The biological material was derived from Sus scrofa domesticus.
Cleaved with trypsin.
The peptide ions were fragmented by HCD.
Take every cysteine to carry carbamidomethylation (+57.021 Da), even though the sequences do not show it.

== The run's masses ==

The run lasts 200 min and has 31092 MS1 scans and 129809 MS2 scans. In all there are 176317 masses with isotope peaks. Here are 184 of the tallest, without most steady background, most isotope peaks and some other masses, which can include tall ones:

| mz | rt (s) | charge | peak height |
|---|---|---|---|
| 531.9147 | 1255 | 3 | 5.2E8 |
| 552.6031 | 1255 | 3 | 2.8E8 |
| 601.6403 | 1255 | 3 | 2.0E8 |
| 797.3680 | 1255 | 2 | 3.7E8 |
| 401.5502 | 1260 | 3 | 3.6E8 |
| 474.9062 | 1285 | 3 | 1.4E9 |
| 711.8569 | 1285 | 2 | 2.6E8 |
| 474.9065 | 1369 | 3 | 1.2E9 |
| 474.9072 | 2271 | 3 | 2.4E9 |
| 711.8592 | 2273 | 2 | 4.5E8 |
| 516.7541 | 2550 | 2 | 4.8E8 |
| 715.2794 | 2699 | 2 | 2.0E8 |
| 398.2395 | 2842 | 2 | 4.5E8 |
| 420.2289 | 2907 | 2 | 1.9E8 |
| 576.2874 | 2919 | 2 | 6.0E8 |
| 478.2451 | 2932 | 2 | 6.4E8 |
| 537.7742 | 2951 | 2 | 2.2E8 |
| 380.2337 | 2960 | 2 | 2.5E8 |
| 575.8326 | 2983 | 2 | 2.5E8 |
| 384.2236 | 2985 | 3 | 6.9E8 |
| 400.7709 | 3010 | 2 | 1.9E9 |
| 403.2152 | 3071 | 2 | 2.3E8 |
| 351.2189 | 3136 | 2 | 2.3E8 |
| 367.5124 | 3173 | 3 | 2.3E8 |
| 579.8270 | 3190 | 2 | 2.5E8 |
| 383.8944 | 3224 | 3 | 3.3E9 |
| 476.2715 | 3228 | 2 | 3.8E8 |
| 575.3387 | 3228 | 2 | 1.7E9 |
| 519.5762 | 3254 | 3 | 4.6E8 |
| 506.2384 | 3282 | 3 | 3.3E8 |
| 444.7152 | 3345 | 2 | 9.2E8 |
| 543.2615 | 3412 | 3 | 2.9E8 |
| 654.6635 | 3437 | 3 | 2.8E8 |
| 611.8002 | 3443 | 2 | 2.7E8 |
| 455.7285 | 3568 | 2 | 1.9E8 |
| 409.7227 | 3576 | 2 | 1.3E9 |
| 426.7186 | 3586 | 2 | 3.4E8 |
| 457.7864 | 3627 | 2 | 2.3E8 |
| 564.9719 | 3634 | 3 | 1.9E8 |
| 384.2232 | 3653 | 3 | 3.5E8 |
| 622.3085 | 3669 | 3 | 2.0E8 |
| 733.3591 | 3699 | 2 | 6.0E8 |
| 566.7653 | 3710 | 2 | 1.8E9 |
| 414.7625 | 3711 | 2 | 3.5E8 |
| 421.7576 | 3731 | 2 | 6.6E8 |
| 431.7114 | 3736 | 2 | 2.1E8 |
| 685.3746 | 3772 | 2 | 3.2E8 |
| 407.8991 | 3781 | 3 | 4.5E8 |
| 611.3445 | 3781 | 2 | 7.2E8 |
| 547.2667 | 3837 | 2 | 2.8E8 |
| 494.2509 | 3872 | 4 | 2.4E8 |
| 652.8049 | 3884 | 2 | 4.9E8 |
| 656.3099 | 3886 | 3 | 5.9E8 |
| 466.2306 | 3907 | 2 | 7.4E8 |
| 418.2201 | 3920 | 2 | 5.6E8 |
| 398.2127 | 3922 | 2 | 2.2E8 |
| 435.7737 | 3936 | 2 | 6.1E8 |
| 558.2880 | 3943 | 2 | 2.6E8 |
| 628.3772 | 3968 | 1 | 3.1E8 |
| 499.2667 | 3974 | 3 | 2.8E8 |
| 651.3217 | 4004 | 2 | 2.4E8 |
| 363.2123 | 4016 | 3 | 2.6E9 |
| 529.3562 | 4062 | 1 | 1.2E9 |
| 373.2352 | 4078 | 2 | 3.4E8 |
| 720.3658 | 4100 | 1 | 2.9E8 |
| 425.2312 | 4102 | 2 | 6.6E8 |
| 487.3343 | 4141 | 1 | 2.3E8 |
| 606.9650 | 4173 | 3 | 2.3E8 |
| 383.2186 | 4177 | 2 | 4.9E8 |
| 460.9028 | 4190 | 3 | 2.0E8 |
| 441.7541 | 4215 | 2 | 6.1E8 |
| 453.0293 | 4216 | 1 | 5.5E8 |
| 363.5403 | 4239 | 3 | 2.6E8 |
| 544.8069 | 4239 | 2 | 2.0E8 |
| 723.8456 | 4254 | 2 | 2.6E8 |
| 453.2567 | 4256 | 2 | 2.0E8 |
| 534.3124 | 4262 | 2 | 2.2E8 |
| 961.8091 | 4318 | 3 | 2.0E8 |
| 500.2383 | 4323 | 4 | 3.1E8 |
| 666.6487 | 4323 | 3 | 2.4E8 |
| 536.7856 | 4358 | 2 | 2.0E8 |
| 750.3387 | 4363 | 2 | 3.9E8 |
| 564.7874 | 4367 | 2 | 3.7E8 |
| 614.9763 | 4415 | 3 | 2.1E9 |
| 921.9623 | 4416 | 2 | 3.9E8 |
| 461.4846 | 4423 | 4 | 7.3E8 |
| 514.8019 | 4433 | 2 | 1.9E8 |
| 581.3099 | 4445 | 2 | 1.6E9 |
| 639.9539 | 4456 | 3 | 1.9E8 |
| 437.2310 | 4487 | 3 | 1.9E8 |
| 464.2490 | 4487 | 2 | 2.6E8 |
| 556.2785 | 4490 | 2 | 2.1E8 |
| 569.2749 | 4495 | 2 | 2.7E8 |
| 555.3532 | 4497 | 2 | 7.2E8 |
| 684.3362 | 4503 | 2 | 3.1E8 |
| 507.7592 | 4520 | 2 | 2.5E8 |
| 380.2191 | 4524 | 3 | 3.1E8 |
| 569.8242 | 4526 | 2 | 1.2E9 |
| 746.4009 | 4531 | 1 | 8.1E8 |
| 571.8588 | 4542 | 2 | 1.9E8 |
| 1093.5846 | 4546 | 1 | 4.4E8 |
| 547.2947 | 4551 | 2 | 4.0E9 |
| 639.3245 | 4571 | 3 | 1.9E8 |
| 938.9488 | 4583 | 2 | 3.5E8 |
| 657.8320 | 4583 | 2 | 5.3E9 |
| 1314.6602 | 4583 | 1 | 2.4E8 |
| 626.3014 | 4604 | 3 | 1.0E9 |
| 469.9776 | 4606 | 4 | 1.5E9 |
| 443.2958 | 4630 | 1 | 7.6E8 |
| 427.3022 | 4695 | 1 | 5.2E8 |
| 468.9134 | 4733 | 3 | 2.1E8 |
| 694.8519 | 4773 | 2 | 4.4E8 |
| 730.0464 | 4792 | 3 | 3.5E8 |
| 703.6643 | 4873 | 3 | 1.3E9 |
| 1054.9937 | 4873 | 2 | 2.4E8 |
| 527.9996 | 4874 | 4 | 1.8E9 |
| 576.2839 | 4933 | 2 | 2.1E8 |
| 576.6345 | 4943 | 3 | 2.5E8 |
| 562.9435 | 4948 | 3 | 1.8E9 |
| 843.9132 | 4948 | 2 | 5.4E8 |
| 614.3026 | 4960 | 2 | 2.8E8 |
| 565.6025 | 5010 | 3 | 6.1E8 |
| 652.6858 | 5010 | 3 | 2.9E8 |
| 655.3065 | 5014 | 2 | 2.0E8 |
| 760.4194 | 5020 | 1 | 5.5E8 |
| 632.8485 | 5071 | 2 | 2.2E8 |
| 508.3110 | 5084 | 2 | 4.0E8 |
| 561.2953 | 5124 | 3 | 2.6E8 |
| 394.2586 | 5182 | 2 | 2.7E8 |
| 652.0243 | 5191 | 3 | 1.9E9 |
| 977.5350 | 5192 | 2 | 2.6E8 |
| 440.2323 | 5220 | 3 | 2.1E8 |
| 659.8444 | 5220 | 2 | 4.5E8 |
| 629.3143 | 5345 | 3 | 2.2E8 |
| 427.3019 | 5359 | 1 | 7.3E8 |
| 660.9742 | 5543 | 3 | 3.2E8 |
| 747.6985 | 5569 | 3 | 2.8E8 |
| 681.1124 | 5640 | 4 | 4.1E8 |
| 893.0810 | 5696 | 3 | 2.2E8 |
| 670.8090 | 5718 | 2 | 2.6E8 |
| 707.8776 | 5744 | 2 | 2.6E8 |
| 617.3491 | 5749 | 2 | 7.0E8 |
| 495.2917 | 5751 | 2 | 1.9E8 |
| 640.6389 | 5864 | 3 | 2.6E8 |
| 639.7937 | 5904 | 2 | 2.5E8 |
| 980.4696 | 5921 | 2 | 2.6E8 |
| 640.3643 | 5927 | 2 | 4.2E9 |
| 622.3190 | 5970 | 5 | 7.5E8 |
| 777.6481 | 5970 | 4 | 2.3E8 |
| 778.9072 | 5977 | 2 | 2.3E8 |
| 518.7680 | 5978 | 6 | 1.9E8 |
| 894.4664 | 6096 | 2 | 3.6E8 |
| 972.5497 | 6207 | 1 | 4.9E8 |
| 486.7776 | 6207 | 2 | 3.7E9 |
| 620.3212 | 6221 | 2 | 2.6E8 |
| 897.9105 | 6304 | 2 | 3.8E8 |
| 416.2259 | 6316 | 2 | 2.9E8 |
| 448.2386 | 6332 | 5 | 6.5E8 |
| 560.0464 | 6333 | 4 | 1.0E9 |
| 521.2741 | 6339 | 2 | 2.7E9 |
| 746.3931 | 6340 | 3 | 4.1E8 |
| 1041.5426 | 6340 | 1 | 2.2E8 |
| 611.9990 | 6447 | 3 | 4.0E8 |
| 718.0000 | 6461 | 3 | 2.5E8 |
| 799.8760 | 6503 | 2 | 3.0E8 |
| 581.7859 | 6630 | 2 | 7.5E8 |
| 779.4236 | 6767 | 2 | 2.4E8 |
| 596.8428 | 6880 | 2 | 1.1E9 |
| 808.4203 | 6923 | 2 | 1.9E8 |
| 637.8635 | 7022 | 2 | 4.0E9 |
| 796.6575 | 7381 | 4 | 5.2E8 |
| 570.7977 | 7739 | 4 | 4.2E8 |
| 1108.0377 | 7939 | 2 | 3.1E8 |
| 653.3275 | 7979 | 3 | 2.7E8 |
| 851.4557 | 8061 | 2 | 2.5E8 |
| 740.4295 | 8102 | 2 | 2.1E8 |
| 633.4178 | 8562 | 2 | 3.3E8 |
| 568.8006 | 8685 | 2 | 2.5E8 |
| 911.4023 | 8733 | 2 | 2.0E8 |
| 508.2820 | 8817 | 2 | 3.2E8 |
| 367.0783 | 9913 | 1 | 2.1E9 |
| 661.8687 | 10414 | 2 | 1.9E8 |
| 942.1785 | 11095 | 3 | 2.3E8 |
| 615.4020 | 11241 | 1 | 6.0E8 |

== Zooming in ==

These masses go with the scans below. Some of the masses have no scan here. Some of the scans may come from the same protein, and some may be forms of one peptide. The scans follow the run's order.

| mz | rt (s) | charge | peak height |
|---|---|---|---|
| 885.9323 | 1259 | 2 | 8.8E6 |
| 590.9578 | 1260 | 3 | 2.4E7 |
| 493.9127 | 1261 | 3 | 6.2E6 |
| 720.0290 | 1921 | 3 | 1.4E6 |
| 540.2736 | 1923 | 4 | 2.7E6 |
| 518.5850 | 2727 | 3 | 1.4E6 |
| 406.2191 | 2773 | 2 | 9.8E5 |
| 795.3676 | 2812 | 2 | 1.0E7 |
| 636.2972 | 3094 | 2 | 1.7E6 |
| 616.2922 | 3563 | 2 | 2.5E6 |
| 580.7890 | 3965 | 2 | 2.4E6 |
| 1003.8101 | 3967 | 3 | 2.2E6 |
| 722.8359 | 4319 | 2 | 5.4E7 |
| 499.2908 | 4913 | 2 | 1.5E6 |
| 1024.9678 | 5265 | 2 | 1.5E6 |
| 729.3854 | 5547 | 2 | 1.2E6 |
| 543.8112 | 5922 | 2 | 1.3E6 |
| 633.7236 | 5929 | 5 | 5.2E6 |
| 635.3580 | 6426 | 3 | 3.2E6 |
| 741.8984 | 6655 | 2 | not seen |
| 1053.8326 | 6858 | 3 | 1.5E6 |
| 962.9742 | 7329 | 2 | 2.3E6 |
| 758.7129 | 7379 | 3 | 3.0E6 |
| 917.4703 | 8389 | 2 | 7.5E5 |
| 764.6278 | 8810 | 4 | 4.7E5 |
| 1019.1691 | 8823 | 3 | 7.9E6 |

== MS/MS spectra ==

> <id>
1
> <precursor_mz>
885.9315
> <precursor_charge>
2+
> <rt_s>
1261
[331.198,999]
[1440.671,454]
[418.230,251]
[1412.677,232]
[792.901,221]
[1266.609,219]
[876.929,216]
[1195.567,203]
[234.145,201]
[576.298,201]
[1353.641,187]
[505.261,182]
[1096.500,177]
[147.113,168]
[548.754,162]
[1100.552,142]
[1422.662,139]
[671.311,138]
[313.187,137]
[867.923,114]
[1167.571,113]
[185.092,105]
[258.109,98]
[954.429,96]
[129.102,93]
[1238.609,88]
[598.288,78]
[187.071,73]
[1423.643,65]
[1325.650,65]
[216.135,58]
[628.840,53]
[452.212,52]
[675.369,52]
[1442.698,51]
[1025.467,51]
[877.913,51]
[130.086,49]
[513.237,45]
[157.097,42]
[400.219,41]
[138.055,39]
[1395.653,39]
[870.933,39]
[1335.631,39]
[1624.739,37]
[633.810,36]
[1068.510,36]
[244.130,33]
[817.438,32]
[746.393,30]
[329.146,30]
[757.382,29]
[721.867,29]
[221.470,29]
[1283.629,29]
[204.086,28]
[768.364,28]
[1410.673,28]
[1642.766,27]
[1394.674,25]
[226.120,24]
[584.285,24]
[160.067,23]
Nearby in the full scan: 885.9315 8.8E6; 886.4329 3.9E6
Fragment annotation: y1 147.113 | y2 234.145 | y3 331.198 | y4 418.230 | y5 505.261 | y6 576.298 | y7 675.369 | y9 817.438 | y12 1100.552 | y13++ 628.840 | y15++ 721.867 | y16++ 757.382 | y17++ 792.901 | b2 187.071 | b3 258.109 | b4 329.146 | b7 671.311 | b8 768.364 | b10 954.429 | b11 1025.467 | b11++ 513.237 | b12 1096.500 | b12++ 548.754 | b13 1195.567 | b13++ 598.288 | b14 1266.609 | b14++ 633.810 | b15 1353.641 | b16 1440.671 | y1-H2O 129.102 | y1-NH3 130.086 | y2-H2O 216.135 | y3-H2O 313.187 | y4-H2O 400.219 | b15-H2O 1335.631 | b16-H2O 1422.662 | b16-NH3 1423.643 | a12 1068.510 | a13 1167.571 | a14 1238.609 | a15 1325.650 | a16 1412.677 | precursor-H2O++ 876.929 | internal-SP-CO 157.097 | internal-SP 185.092
Suggested sequence: GEAAGERPGEAAVASSPSK
ID confidence: very high, 99%

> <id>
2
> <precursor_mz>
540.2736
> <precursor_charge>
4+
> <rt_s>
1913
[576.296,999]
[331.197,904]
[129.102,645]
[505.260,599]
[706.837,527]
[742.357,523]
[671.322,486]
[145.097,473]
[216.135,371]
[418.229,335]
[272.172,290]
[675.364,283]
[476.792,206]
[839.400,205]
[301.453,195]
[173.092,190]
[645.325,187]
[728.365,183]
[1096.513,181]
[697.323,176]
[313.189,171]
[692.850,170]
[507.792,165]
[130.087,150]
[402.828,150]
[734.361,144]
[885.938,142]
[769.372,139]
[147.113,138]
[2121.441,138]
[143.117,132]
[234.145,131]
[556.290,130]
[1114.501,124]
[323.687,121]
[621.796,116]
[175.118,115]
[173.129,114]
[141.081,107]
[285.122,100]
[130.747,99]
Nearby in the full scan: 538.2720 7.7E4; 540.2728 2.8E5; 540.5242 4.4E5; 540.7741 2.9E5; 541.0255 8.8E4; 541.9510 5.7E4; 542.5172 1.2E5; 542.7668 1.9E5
Compared with scan 1, this peptide measures about 387.22 Da heavier. Recurring here: scan 1's y1, y2, y3, y4, y5, y6 and y7. Shifted by that mass, divided by the ion's charge: scan 1's b3 to 645.325 (b7 here), b11++ to 706.837 (b15++ here), b12++ to 742.357 (b16++ here).
Fragment annotation: y1 147.113 | y2 234.145 | y3 331.197 | y4 418.229 | y5 505.260 | y6 576.296 | y7 675.364 | y19++ 885.938 | b2 173.092 | b7 645.325 | b14++ 671.322 | b15++ 706.837 | b16++ 742.357 | y1-H2O 129.102 | y1-NH3 130.087 | y2-H2O 216.135 | y3-H2O 313.189 | a2 145.097
Suggested sequence: TASKGEAAGERPGEAAVASSPSK
ID confidence: very high, 99%

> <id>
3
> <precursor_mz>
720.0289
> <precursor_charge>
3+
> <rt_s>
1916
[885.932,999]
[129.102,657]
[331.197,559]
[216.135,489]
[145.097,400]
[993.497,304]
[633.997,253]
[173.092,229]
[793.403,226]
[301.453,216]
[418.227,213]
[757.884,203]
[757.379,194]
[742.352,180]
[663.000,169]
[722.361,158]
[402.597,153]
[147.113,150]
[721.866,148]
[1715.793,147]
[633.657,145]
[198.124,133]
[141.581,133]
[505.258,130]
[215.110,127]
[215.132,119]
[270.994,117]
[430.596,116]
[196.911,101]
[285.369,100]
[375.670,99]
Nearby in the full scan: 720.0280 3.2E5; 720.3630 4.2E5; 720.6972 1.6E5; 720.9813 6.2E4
The same neutral mass as scan 2, in a different charge state and at about the same time. The peaks in common include that scan's b2, b16++, y1, y3, y4, y5 and y19++.
Fragment annotation: y1 147.113 | y3 331.197 | y4 418.227 | y5 505.258 | y15++ 721.866 | y16++ 757.379 | y19++ 885.932 | y20+++ 633.657 | y21++ 993.497 | b2 173.092 | b16++ 742.352 | y1-H2O 129.102 | y2-H2O 216.135 | a2 145.097 | y20+++ M+1 633.997 | y16++ M+1 757.884
Suggested sequence: TASKGEAAGERPGEAAVASSPSK
ID confidence: high, 90%

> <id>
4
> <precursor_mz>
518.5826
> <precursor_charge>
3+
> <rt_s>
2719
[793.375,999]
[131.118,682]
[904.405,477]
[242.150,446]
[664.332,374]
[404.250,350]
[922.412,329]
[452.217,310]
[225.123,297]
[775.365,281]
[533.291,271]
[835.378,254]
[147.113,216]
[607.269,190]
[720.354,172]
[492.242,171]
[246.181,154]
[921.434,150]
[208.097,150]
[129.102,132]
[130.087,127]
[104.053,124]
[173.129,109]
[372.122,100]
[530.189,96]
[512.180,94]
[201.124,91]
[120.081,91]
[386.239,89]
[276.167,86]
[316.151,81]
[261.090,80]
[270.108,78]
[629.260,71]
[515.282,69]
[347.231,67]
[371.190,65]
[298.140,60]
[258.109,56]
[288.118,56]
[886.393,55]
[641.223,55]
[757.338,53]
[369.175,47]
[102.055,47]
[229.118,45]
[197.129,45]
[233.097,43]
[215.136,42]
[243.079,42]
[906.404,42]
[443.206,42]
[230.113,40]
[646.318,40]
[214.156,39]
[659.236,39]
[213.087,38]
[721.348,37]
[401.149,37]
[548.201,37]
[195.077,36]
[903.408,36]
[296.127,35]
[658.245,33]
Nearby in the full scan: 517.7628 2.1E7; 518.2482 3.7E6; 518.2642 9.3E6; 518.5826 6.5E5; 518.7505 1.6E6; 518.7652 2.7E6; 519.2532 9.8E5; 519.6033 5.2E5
Fragment annotation: y1 147.113 | y4 404.250 | y5 533.291 | y6 664.332 | y7 793.375 | y8 922.412 | b2 215.136 | y1-H2O 129.102 | y1-NH3 130.087 | y4-H2O 386.239 | y5-H2O 515.282 | y6-H2O 646.318 | y7-H2O 775.365 | y8-H2O 904.405 | b2-H2O 197.129 | internal-EM-CO 233.097 | internal-EM-H2O 243.079 | internal-EM 261.090 | Imm-E 102.055 | Imm-M 104.053
Suggested sequence: TLNTTTEEMEAVSK
ID confidence: high, 95%

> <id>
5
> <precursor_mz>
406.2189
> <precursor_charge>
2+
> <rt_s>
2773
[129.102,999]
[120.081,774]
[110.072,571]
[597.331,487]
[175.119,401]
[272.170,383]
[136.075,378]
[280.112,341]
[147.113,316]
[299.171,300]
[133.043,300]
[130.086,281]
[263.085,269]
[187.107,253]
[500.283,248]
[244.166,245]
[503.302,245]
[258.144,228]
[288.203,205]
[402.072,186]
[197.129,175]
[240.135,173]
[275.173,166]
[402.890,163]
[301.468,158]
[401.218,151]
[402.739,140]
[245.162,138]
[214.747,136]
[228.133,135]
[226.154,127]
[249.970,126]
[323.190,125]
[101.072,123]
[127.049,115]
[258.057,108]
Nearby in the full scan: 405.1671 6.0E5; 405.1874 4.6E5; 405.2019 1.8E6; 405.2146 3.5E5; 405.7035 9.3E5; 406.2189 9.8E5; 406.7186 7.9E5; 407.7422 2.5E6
Fragment annotation: y1 175.119 | y2 272.170 | y3 401.218 | y4 500.283 | y5 597.331 | y5++ 299.171 | a2 187.107
Suggested sequence: DVPVEPR
ID confidence: very high, 98%

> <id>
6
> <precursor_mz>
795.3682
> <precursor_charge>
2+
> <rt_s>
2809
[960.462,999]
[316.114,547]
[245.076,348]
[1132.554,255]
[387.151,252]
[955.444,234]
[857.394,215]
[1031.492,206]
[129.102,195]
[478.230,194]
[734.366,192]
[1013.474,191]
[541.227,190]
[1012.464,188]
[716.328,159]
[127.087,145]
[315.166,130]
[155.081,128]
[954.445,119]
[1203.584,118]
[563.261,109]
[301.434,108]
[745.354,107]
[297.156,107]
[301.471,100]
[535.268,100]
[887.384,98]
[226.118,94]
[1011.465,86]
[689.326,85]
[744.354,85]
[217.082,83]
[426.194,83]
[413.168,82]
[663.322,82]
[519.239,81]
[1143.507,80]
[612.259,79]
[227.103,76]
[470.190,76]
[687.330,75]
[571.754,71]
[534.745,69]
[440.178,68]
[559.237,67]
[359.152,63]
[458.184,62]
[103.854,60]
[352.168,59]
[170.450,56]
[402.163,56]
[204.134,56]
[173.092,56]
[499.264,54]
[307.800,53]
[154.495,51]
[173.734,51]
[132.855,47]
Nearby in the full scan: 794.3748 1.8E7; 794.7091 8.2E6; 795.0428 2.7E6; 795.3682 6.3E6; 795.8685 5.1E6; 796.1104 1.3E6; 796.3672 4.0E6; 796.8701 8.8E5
Fragment annotation: y5 535.268 | y7 663.322 | y8 734.366 | y10 960.462 | y11 1031.492 | y12 1132.554 | y13 1203.584 | b2 245.076 | b3 316.114 | b4 387.151 | b5 458.184 | b6 559.237 | y1-H2O 129.102 | y11-H2O 1013.474 | b5-H2O 440.178 | b6-H2O 541.227 | b7-H2O 612.259 | a2 217.082 | a4 359.152 | internal-AT-H2O 155.081 | internal-AT 173.092 | internal-PE 227.103 | internal-AAAT 315.166
Suggested sequence: DEAAATAPEAGATSAEK
ID confidence: very high, 99%

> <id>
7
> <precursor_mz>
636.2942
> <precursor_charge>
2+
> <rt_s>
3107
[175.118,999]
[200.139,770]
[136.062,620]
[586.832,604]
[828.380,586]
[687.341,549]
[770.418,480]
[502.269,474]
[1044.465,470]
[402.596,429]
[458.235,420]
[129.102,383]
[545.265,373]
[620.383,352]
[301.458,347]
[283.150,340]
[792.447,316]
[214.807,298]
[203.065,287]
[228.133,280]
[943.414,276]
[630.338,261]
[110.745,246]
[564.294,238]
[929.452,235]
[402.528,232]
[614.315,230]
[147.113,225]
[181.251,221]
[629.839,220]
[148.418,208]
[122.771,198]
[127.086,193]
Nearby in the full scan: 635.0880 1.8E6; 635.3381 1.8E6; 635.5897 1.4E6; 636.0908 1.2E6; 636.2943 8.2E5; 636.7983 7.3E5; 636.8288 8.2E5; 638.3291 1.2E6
Fragment annotation: y1 175.118 | y4 458.235 | y5 545.265 | y8 828.380 | y9 943.414 | y10 1044.465 | b2 228.133 | a2 200.139
Suggested sequence: NLTDGPESPADR
ID confidence: very high, 99%

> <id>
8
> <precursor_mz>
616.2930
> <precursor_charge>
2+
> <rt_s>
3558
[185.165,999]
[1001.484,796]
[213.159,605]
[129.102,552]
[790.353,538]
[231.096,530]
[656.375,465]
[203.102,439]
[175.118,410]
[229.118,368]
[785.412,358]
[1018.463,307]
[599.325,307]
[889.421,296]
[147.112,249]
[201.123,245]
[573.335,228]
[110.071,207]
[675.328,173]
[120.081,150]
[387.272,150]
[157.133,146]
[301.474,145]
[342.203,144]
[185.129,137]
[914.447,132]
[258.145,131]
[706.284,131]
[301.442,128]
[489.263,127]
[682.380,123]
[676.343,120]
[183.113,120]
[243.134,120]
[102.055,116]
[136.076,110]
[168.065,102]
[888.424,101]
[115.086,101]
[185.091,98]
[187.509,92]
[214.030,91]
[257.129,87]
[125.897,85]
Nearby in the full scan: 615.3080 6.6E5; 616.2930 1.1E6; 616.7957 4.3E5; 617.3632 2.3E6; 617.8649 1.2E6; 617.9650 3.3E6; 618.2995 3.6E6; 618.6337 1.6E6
Fragment annotation: y1 175.118 | y3 387.272 | y6 656.375 | y7 785.412 | y8 914.447 | y9 1001.484 | b2 231.096 | a2 203.102 | Imm-E 102.055
Suggested sequence: TESEEGPDVLR
ID confidence: very high, 99%

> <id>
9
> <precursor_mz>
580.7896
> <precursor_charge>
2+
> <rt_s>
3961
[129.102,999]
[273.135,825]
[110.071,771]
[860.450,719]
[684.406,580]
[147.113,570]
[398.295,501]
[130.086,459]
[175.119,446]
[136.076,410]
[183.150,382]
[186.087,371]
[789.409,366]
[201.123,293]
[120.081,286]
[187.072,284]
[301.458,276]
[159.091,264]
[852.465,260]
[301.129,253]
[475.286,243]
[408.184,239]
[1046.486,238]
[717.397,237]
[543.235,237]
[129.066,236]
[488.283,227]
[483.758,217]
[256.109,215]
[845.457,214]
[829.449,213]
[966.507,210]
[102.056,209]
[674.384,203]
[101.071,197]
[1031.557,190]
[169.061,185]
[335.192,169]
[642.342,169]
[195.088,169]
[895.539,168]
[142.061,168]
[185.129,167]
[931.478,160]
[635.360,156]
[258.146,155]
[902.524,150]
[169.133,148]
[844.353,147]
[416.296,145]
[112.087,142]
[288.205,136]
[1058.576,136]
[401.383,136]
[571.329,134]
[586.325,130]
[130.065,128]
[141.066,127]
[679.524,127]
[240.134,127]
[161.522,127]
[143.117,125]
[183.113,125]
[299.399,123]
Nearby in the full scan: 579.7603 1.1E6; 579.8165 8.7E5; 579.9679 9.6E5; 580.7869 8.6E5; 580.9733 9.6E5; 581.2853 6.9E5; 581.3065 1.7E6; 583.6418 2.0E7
Fragment annotation: y1 147.113 | y4 475.286 | y6 674.384 | y7 789.409 | y8 860.450 | b2 301.129 | y1-H2O 129.102 | y1-NH3 130.086 | y5-NH3 586.325 | a2 273.135 | Imm-Q 101.071 | Imm-W 159.091
Suggested sequence: NWADAQSQLK
ID confidence: high, 90%

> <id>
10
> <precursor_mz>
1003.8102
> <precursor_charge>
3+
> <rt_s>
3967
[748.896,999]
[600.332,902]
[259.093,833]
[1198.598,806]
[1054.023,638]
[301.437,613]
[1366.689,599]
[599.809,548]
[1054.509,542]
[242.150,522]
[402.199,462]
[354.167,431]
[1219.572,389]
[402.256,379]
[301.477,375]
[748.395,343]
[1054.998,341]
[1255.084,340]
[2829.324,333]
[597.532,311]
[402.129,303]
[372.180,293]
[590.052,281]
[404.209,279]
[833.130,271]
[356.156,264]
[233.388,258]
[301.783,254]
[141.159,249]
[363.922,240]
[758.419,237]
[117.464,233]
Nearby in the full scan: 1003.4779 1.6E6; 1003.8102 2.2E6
Fragment annotation: y4 404.209 | y6 600.332 | y8 758.419 | y14 1198.598 | y14++ 599.809 | y16 1366.689 | y23++ 1054.023 | b2 259.093 | b3 372.180 | b3-H2O 354.167 | internal-LQ 242.150
Suggested sequence: EELQAN[Deamidated]GSAPAADKEEPAPAGSGAASPVGAEK at M+2
ID confidence: high, 85%

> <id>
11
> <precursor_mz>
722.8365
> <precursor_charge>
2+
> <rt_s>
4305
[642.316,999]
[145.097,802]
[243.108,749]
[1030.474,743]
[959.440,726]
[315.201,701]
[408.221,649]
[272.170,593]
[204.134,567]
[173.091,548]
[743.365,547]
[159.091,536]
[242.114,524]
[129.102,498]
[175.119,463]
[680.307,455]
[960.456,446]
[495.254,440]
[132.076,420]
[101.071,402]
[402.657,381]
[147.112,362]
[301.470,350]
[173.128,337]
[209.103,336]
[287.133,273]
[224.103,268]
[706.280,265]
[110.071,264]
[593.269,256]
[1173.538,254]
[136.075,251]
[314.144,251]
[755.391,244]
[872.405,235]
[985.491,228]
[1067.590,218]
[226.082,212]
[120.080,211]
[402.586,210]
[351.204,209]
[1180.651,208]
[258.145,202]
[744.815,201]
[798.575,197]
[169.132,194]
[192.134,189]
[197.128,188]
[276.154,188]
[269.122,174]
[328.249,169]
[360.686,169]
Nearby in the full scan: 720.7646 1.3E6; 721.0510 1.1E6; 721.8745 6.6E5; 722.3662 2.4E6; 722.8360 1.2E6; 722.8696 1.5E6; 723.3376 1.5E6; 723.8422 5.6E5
Fragment annotation: y1 147.112 | y2 204.134 | y3 351.204 | y4 408.221 | y5 495.254 | y6 642.316 | y7 743.365 | y8 872.405 | y9 959.440 | y10 1030.474 | b2 173.091 | b3 287.133 | y1-H2O 129.102 | b3-H2O 269.122 | a2 145.097 | internal-ANQ 314.144 | Imm-Q 101.071 | Imm-F 120.080
Suggested sequence: TANQASETFSGFGK
ID confidence: very high, 99%

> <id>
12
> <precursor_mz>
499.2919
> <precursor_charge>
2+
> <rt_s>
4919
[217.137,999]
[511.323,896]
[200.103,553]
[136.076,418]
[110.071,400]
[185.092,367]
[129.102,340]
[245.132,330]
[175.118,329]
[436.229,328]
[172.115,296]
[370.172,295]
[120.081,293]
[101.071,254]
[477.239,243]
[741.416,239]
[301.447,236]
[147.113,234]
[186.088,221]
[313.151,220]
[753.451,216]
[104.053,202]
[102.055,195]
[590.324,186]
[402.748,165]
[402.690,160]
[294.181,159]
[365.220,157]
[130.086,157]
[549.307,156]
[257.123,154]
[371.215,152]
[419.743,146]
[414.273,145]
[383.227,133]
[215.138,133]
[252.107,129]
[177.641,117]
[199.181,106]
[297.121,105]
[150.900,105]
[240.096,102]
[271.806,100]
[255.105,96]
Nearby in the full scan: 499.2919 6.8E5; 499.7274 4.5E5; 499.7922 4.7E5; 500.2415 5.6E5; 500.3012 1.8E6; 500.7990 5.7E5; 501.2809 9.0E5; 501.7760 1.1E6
Fragment annotation: y1 147.113 | y4 414.273 | y5 511.323 | y7 753.451 | b2 245.132 | y1-H2O 129.102 | y1-NH3 130.086 | a2 217.137 | internal-PPV 294.181 | internal-PPVA 365.220 | Imm-E 102.055 | Imm-M 104.053
Suggested sequence: MLLEPPVAK
ID confidence: moderate, 70%

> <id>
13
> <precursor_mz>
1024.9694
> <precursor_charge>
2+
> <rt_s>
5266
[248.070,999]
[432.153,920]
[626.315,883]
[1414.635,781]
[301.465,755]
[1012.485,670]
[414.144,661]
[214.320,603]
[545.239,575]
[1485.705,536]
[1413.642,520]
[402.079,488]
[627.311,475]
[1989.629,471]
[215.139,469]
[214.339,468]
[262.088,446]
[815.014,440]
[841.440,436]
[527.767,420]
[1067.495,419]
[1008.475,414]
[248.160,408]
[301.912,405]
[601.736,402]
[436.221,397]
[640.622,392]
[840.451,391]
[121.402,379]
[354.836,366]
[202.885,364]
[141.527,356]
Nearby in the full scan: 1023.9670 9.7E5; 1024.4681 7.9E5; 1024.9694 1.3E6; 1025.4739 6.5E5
Fragment annotation: y2 248.160 | y6 626.315 | y8 840.451 | y10 1012.485 | y15 1413.642 | b2 248.070 | b4-H2O 432.153 | b5-H2O 545.239 | y15 M+1 1414.635
Suggested sequence: SCTTLAGTGDAGDTIGSSFTK at M+2
ID confidence: high, 90%

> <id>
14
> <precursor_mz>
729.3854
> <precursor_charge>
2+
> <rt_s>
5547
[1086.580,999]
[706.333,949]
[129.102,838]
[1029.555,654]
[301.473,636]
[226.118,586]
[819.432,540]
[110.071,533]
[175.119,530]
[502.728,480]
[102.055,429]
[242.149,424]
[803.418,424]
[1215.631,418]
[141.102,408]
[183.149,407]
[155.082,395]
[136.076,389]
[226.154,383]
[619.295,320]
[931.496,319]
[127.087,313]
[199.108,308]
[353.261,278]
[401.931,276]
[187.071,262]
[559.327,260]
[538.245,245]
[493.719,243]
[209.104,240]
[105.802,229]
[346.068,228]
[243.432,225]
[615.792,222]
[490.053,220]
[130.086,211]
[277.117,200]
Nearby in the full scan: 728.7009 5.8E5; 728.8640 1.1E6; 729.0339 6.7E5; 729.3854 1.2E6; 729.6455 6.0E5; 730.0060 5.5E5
Fragment annotation: y1 175.119 | y5 619.295 | y6 706.333 | y7 819.432 | y9 1029.555 | y10 1086.580 | y11 1215.631 | b3 242.149 | Imm-E 102.055
Suggested sequence: AGIEGPLLSSEVER at M+1
ID confidence: very high, 99%

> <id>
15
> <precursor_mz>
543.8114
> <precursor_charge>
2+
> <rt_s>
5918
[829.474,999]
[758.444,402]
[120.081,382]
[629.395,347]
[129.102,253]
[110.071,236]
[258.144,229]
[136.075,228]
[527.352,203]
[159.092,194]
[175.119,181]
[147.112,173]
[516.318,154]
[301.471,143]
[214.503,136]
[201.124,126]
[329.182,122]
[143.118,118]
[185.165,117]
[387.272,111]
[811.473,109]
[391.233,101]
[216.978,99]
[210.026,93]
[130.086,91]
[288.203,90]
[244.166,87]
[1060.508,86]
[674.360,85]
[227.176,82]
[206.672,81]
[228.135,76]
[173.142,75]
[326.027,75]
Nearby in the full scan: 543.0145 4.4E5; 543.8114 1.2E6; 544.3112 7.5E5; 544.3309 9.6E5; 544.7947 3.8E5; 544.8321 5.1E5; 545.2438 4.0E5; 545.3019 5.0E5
Fragment annotation: y1 175.119 | y2 288.203 | y3 387.272 | y4 516.318 | y5 629.395 | y6 758.444 | y7 829.474 | b3 258.144 | b4 329.182 | y7-H2O 811.473
Suggested sequence: SGIAELEVLR
ID confidence: very high, 99%

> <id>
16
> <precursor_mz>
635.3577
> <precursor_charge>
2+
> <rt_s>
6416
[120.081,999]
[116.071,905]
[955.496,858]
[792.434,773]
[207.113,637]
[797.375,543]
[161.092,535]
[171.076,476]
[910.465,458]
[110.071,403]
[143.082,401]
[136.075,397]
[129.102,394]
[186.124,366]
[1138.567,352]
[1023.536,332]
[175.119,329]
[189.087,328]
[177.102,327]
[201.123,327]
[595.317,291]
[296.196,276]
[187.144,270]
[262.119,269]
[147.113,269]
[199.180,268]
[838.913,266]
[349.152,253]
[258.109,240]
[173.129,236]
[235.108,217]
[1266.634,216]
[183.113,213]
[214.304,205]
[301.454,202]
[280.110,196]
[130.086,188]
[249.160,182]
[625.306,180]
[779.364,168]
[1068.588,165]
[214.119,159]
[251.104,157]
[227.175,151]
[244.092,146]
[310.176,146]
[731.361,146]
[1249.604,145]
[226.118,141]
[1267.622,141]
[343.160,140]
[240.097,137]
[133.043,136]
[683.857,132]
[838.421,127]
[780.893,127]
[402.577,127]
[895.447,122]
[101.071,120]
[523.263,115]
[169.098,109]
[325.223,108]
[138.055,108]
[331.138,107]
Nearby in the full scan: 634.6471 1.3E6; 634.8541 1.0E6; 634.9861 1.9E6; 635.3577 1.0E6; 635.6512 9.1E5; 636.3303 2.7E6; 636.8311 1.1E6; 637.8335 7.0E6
Fragment annotation: y1 175.119 | y4 523.263 | y7 792.434 | y8 955.496 | y9 1068.588 | b2 201.123 | b2-H2O 183.113 | b3-H2O 296.196 | a2 173.129 | internal-QGY 349.152 | Imm-Q 101.071 | Imm-Y 136.075
Suggested sequence: VTIYGVIQGYR at M+1
ID confidence: very high, 99%

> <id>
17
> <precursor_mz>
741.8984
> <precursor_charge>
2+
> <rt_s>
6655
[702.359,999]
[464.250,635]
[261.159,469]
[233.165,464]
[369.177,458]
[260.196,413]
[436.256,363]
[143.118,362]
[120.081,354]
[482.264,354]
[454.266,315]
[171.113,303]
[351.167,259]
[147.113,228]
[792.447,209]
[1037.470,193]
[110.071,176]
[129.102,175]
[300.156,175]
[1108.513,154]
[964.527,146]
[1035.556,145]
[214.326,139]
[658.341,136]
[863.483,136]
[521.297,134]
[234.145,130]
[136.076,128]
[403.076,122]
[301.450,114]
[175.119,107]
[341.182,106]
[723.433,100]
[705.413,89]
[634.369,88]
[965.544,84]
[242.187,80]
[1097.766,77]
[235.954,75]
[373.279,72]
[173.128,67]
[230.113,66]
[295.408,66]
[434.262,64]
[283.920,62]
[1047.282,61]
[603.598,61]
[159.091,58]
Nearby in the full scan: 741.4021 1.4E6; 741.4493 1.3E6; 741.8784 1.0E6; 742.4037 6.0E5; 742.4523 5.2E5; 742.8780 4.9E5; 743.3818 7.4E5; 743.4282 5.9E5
Fragment annotation: y1 147.113 | y2 234.145 | y4 434.262 | y5 521.297 | y6 634.369 | y7 705.413 | y8 792.447 | y9 863.483 | y10 964.527 | y11 1035.556 | b2 171.113 | b3 300.156 | y1-H2O 129.102 | a2 143.118 | internal-ASA 230.113 | Imm-F 120.081
Suggested sequence: GIEFATASALSSISK at M+1
ID confidence: very high, 99%

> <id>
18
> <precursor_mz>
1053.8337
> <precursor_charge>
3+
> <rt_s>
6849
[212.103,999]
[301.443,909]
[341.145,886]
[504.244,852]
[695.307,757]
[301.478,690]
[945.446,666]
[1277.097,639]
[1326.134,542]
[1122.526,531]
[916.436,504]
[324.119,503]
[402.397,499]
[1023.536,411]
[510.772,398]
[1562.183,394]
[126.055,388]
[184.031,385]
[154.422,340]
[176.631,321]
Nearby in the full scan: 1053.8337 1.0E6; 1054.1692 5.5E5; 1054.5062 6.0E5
Fragment annotation: y6 695.307 | y8 945.446 | y19++ 1122.526 | y22++ 1277.097 | b2 212.103 | b3 341.145 | b3-NH3 324.119 | internal-PPPPD 504.244
Suggested sequence: NPEAPPPPDPTWEEQQTSVLHLSGDNFR at M+1
ID confidence: low, 60%

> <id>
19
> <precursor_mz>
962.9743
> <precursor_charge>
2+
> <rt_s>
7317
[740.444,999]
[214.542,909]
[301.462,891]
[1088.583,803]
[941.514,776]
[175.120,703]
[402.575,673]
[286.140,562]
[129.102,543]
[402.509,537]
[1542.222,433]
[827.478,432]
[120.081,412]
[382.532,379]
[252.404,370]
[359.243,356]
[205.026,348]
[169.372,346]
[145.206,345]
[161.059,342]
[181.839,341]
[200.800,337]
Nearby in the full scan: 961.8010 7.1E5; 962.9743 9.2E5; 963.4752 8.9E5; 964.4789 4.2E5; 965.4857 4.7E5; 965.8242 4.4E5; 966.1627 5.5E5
Fragment annotation: y1 175.120 | y3 359.243 | y7 740.444 | y8 827.478 | y9 941.514 | y10 1088.583 | b3 286.140 | Imm-F 120.081
Suggested sequence: DGIFSESTFNSPQGVAIR
ID confidence: high, 90%

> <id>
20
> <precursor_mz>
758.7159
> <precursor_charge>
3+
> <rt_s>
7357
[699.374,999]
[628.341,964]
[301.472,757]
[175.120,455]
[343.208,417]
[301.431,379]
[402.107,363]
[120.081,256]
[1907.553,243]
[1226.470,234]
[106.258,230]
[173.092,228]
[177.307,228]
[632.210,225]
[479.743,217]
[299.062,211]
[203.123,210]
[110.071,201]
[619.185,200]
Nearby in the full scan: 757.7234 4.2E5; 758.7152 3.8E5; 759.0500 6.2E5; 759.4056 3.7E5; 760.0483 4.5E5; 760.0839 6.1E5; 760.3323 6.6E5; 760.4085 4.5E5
Fragment annotation: y1 175.120 | y3 343.208 | y7 699.374 | b2 173.092 | b7 628.341
Suggested sequence: TALPTSGSSTGELEMLAGEVPAR
ID confidence: low, 60%

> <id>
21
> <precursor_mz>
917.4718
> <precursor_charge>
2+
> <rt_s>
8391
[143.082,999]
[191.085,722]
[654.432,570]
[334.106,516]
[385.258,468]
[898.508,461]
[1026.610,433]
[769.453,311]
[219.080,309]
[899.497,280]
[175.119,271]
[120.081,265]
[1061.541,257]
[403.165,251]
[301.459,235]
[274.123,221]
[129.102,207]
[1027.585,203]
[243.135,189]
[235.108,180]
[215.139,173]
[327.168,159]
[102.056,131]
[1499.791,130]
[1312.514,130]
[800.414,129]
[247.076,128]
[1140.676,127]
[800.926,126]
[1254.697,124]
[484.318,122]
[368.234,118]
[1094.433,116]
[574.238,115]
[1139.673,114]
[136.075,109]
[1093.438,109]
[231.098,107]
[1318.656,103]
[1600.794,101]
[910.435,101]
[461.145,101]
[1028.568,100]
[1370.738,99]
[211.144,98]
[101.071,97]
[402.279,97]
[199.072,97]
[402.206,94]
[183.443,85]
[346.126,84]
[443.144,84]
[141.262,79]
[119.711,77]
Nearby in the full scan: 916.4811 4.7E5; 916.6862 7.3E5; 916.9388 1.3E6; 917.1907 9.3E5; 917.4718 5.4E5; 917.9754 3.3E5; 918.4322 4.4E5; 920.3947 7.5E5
Fragment annotation: none made
Suggested sequence: no confident match

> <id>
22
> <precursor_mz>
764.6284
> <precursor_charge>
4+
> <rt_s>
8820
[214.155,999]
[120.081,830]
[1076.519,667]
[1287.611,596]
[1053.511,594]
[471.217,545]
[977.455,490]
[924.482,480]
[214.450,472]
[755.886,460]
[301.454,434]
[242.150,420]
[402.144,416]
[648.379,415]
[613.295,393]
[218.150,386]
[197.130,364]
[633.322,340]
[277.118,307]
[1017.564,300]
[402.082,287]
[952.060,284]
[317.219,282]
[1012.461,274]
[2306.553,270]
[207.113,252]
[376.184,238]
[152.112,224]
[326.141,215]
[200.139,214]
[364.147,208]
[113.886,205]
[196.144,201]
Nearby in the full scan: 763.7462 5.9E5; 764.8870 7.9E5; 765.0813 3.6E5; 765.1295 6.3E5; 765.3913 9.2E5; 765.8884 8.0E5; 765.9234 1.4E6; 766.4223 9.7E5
Fragment annotation: y6 633.322 | y9 977.455 | y10 1076.519 | b6 613.295 | b10 1012.461
Suggested sequence: QQVEGAAQEAVTAAGAAAQQVVDQTTEAGQK
ID confidence: low, 60%

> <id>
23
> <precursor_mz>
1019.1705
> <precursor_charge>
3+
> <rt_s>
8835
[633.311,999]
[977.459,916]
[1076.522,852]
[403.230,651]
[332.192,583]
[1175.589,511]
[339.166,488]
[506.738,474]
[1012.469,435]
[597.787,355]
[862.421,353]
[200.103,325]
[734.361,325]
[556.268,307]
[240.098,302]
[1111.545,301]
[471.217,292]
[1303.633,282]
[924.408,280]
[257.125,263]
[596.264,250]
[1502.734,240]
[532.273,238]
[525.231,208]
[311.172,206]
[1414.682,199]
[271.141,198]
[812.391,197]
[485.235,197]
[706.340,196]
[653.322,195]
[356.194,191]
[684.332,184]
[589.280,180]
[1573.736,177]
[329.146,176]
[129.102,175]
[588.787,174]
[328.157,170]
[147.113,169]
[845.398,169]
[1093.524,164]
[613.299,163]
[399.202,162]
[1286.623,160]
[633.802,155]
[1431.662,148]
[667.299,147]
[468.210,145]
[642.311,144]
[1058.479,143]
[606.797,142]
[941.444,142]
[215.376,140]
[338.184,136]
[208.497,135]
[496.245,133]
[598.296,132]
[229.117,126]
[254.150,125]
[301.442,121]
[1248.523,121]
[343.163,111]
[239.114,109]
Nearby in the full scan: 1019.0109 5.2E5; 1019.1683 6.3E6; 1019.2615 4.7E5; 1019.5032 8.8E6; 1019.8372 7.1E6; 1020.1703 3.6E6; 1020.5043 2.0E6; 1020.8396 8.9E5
Fragment annotation: y1 147.113 | y3 332.192 | y4 403.230 | y5 532.273 | y6 633.311 | y7 734.361 | y8 862.421 | y9 977.459 | y10 1076.522 | y11 1175.589 | y12 1303.633 | y14 1502.734 | b2 257.125 | b3 356.194 | b4 485.235 | b6 613.299 | b7 684.332 | b8 812.391 | b9 941.444 | b10 1012.469 | b11 1111.545 | y1-H2O 129.102 | y8-NH3 845.398 | y12-NH3 1286.623 | y13-NH3 1414.682 | b2-H2O 239.114 | b2-NH3 240.098 | b3-H2O 338.184 | b3-NH3 339.166 | b4-NH3 468.210 | b5-NH3 525.231 | b6-NH3 596.264 | b7-NH3 667.299 | b9-NH3 924.408 | b11-H2O 1093.524 | internal-AQ 200.103 | internal-VE 229.117 | internal-AAQ 271.141 | internal-AQE 329.146 | internal-VDQ 343.163
Suggested sequence: QQVEGAAQEAVTAAGAAAQQVVDQTTEAGQK
ID confidence: very high, 99%

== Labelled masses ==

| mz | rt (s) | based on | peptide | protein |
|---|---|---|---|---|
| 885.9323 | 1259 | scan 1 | GEAAGERPGEAAVASSPSK | MARCKS |
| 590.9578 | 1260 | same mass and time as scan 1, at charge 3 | GEAAGERPGEAAVASSPSK | MARCKS |
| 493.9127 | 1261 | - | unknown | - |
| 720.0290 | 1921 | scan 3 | TASKGEAAGERPGEAAVASSPSK | MARCKS |
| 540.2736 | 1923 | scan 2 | TASKGEAAGERPGEAAVASSPSK | MARCKS |
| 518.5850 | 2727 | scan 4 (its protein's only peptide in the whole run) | TLNTTTEEMEAVSK | DNAH10 (rests on one peptide) |
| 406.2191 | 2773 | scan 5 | DVPVEPR | ITIH5 |
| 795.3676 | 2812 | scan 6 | DEAAATAPEAGATSAEK | MARCKS |
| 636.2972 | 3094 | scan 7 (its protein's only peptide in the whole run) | NLTDGPESPADR | Synaptosomal-associated protein 29 (A0A4X1UYS3) (rests on one peptide) |
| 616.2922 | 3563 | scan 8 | TESEEGPDVLR | SEC23B |
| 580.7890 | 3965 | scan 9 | NWADAQSQLK | SEC23B |
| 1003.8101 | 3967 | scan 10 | EELQAN[Deamidated]GSAPAADKEEPAPAGSGAASPVGAEK at M+2 | MARCKS |
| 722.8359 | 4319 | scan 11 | TANQASETFSGFGK | ADIRF |
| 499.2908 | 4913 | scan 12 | MLLEPPVAK (uncertain) | SON, if the peptide is right |
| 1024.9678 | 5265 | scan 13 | SCTTLAGTGDAGDTIGSSFTK at M+2 | NHL repeat-containing protein 2 (A0A8D1FWK4) |
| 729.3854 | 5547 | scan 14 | AGIEGPLLSSEVER at M+1 | SON |
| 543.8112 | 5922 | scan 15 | SGIAELEVLR | ITIH5 |
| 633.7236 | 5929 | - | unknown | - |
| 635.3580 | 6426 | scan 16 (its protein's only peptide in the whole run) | VTIYGVIQGYR at M+1 | Tenascin (A0A8D1IU62) (rests on one peptide) |
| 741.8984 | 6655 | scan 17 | GIEFATASALSSISK at M+1 | SON |
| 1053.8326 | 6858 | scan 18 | NPEAPPPPDPTWEEQQTSVLHLSGDNFR at M+1 (uncertain) | PDIA5, if the peptide is right |
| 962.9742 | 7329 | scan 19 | DGIFSESTFNSPQGVAIR | NHL repeat-containing protein 2 (A0A8D1FWK4) |
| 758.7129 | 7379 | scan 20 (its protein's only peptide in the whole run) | TALPTSGSSTGELEMLAGEVPAR (uncertain) | EPN1, if the peptide is right (rests on one peptide) |
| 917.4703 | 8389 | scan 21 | unknown | - |
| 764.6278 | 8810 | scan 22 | QQVEGAAQEAVTAAGAAAQQVVDQTTEAGQK (uncertain) | ADIRF, if the peptide is right |
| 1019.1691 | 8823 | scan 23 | QQVEGAAQEAVTAAGAAAQQVVDQTTEAGQK | ADIRF |

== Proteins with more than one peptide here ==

- Scans 1, 2, 3, 6 and 10: 4 peptides of Myristoylated alanine-rich C-kinase substrate (MARCKS, A0A4X1V961). These scans cover residues 8-30 and 56-104 of its 467 residues.
- Scans 5 and 15: 2 peptides of Inter-alpha-trypsin inhibitor heavy chain H5 (ITIH5, K9J4W0). These scans cover residues 195-204 and 544-550 of its 944 residues.
- Scans 8 and 9: 2 peptides of Protein transport protein SEC23 (SEC23B, F1SBH2). These scans cover residues 504-513 and 536-546 of its 767 residues.
- Scans 11 and 23: 2 peptides of Adiposis regulatory factor (ADIRF, A0A8D1K8D8). These scans cover residues 11-41 and 57-70 of its 76 residues. Scan 22 may belong here too.
- Scans 13 and 19: 2 peptides of NHL repeat-containing protein 2 (A0A8D1FWK4). These scans cover residues 270-287 and 508-528 of its 725 residues.
- Scans 14 and 17: 2 peptides of SON DNA binding protein (SON, A0A0B8RZ40). These scans cover residues 1530-1544 and 1669-1682 of its 2377 residues. Scan 12 may belong here too.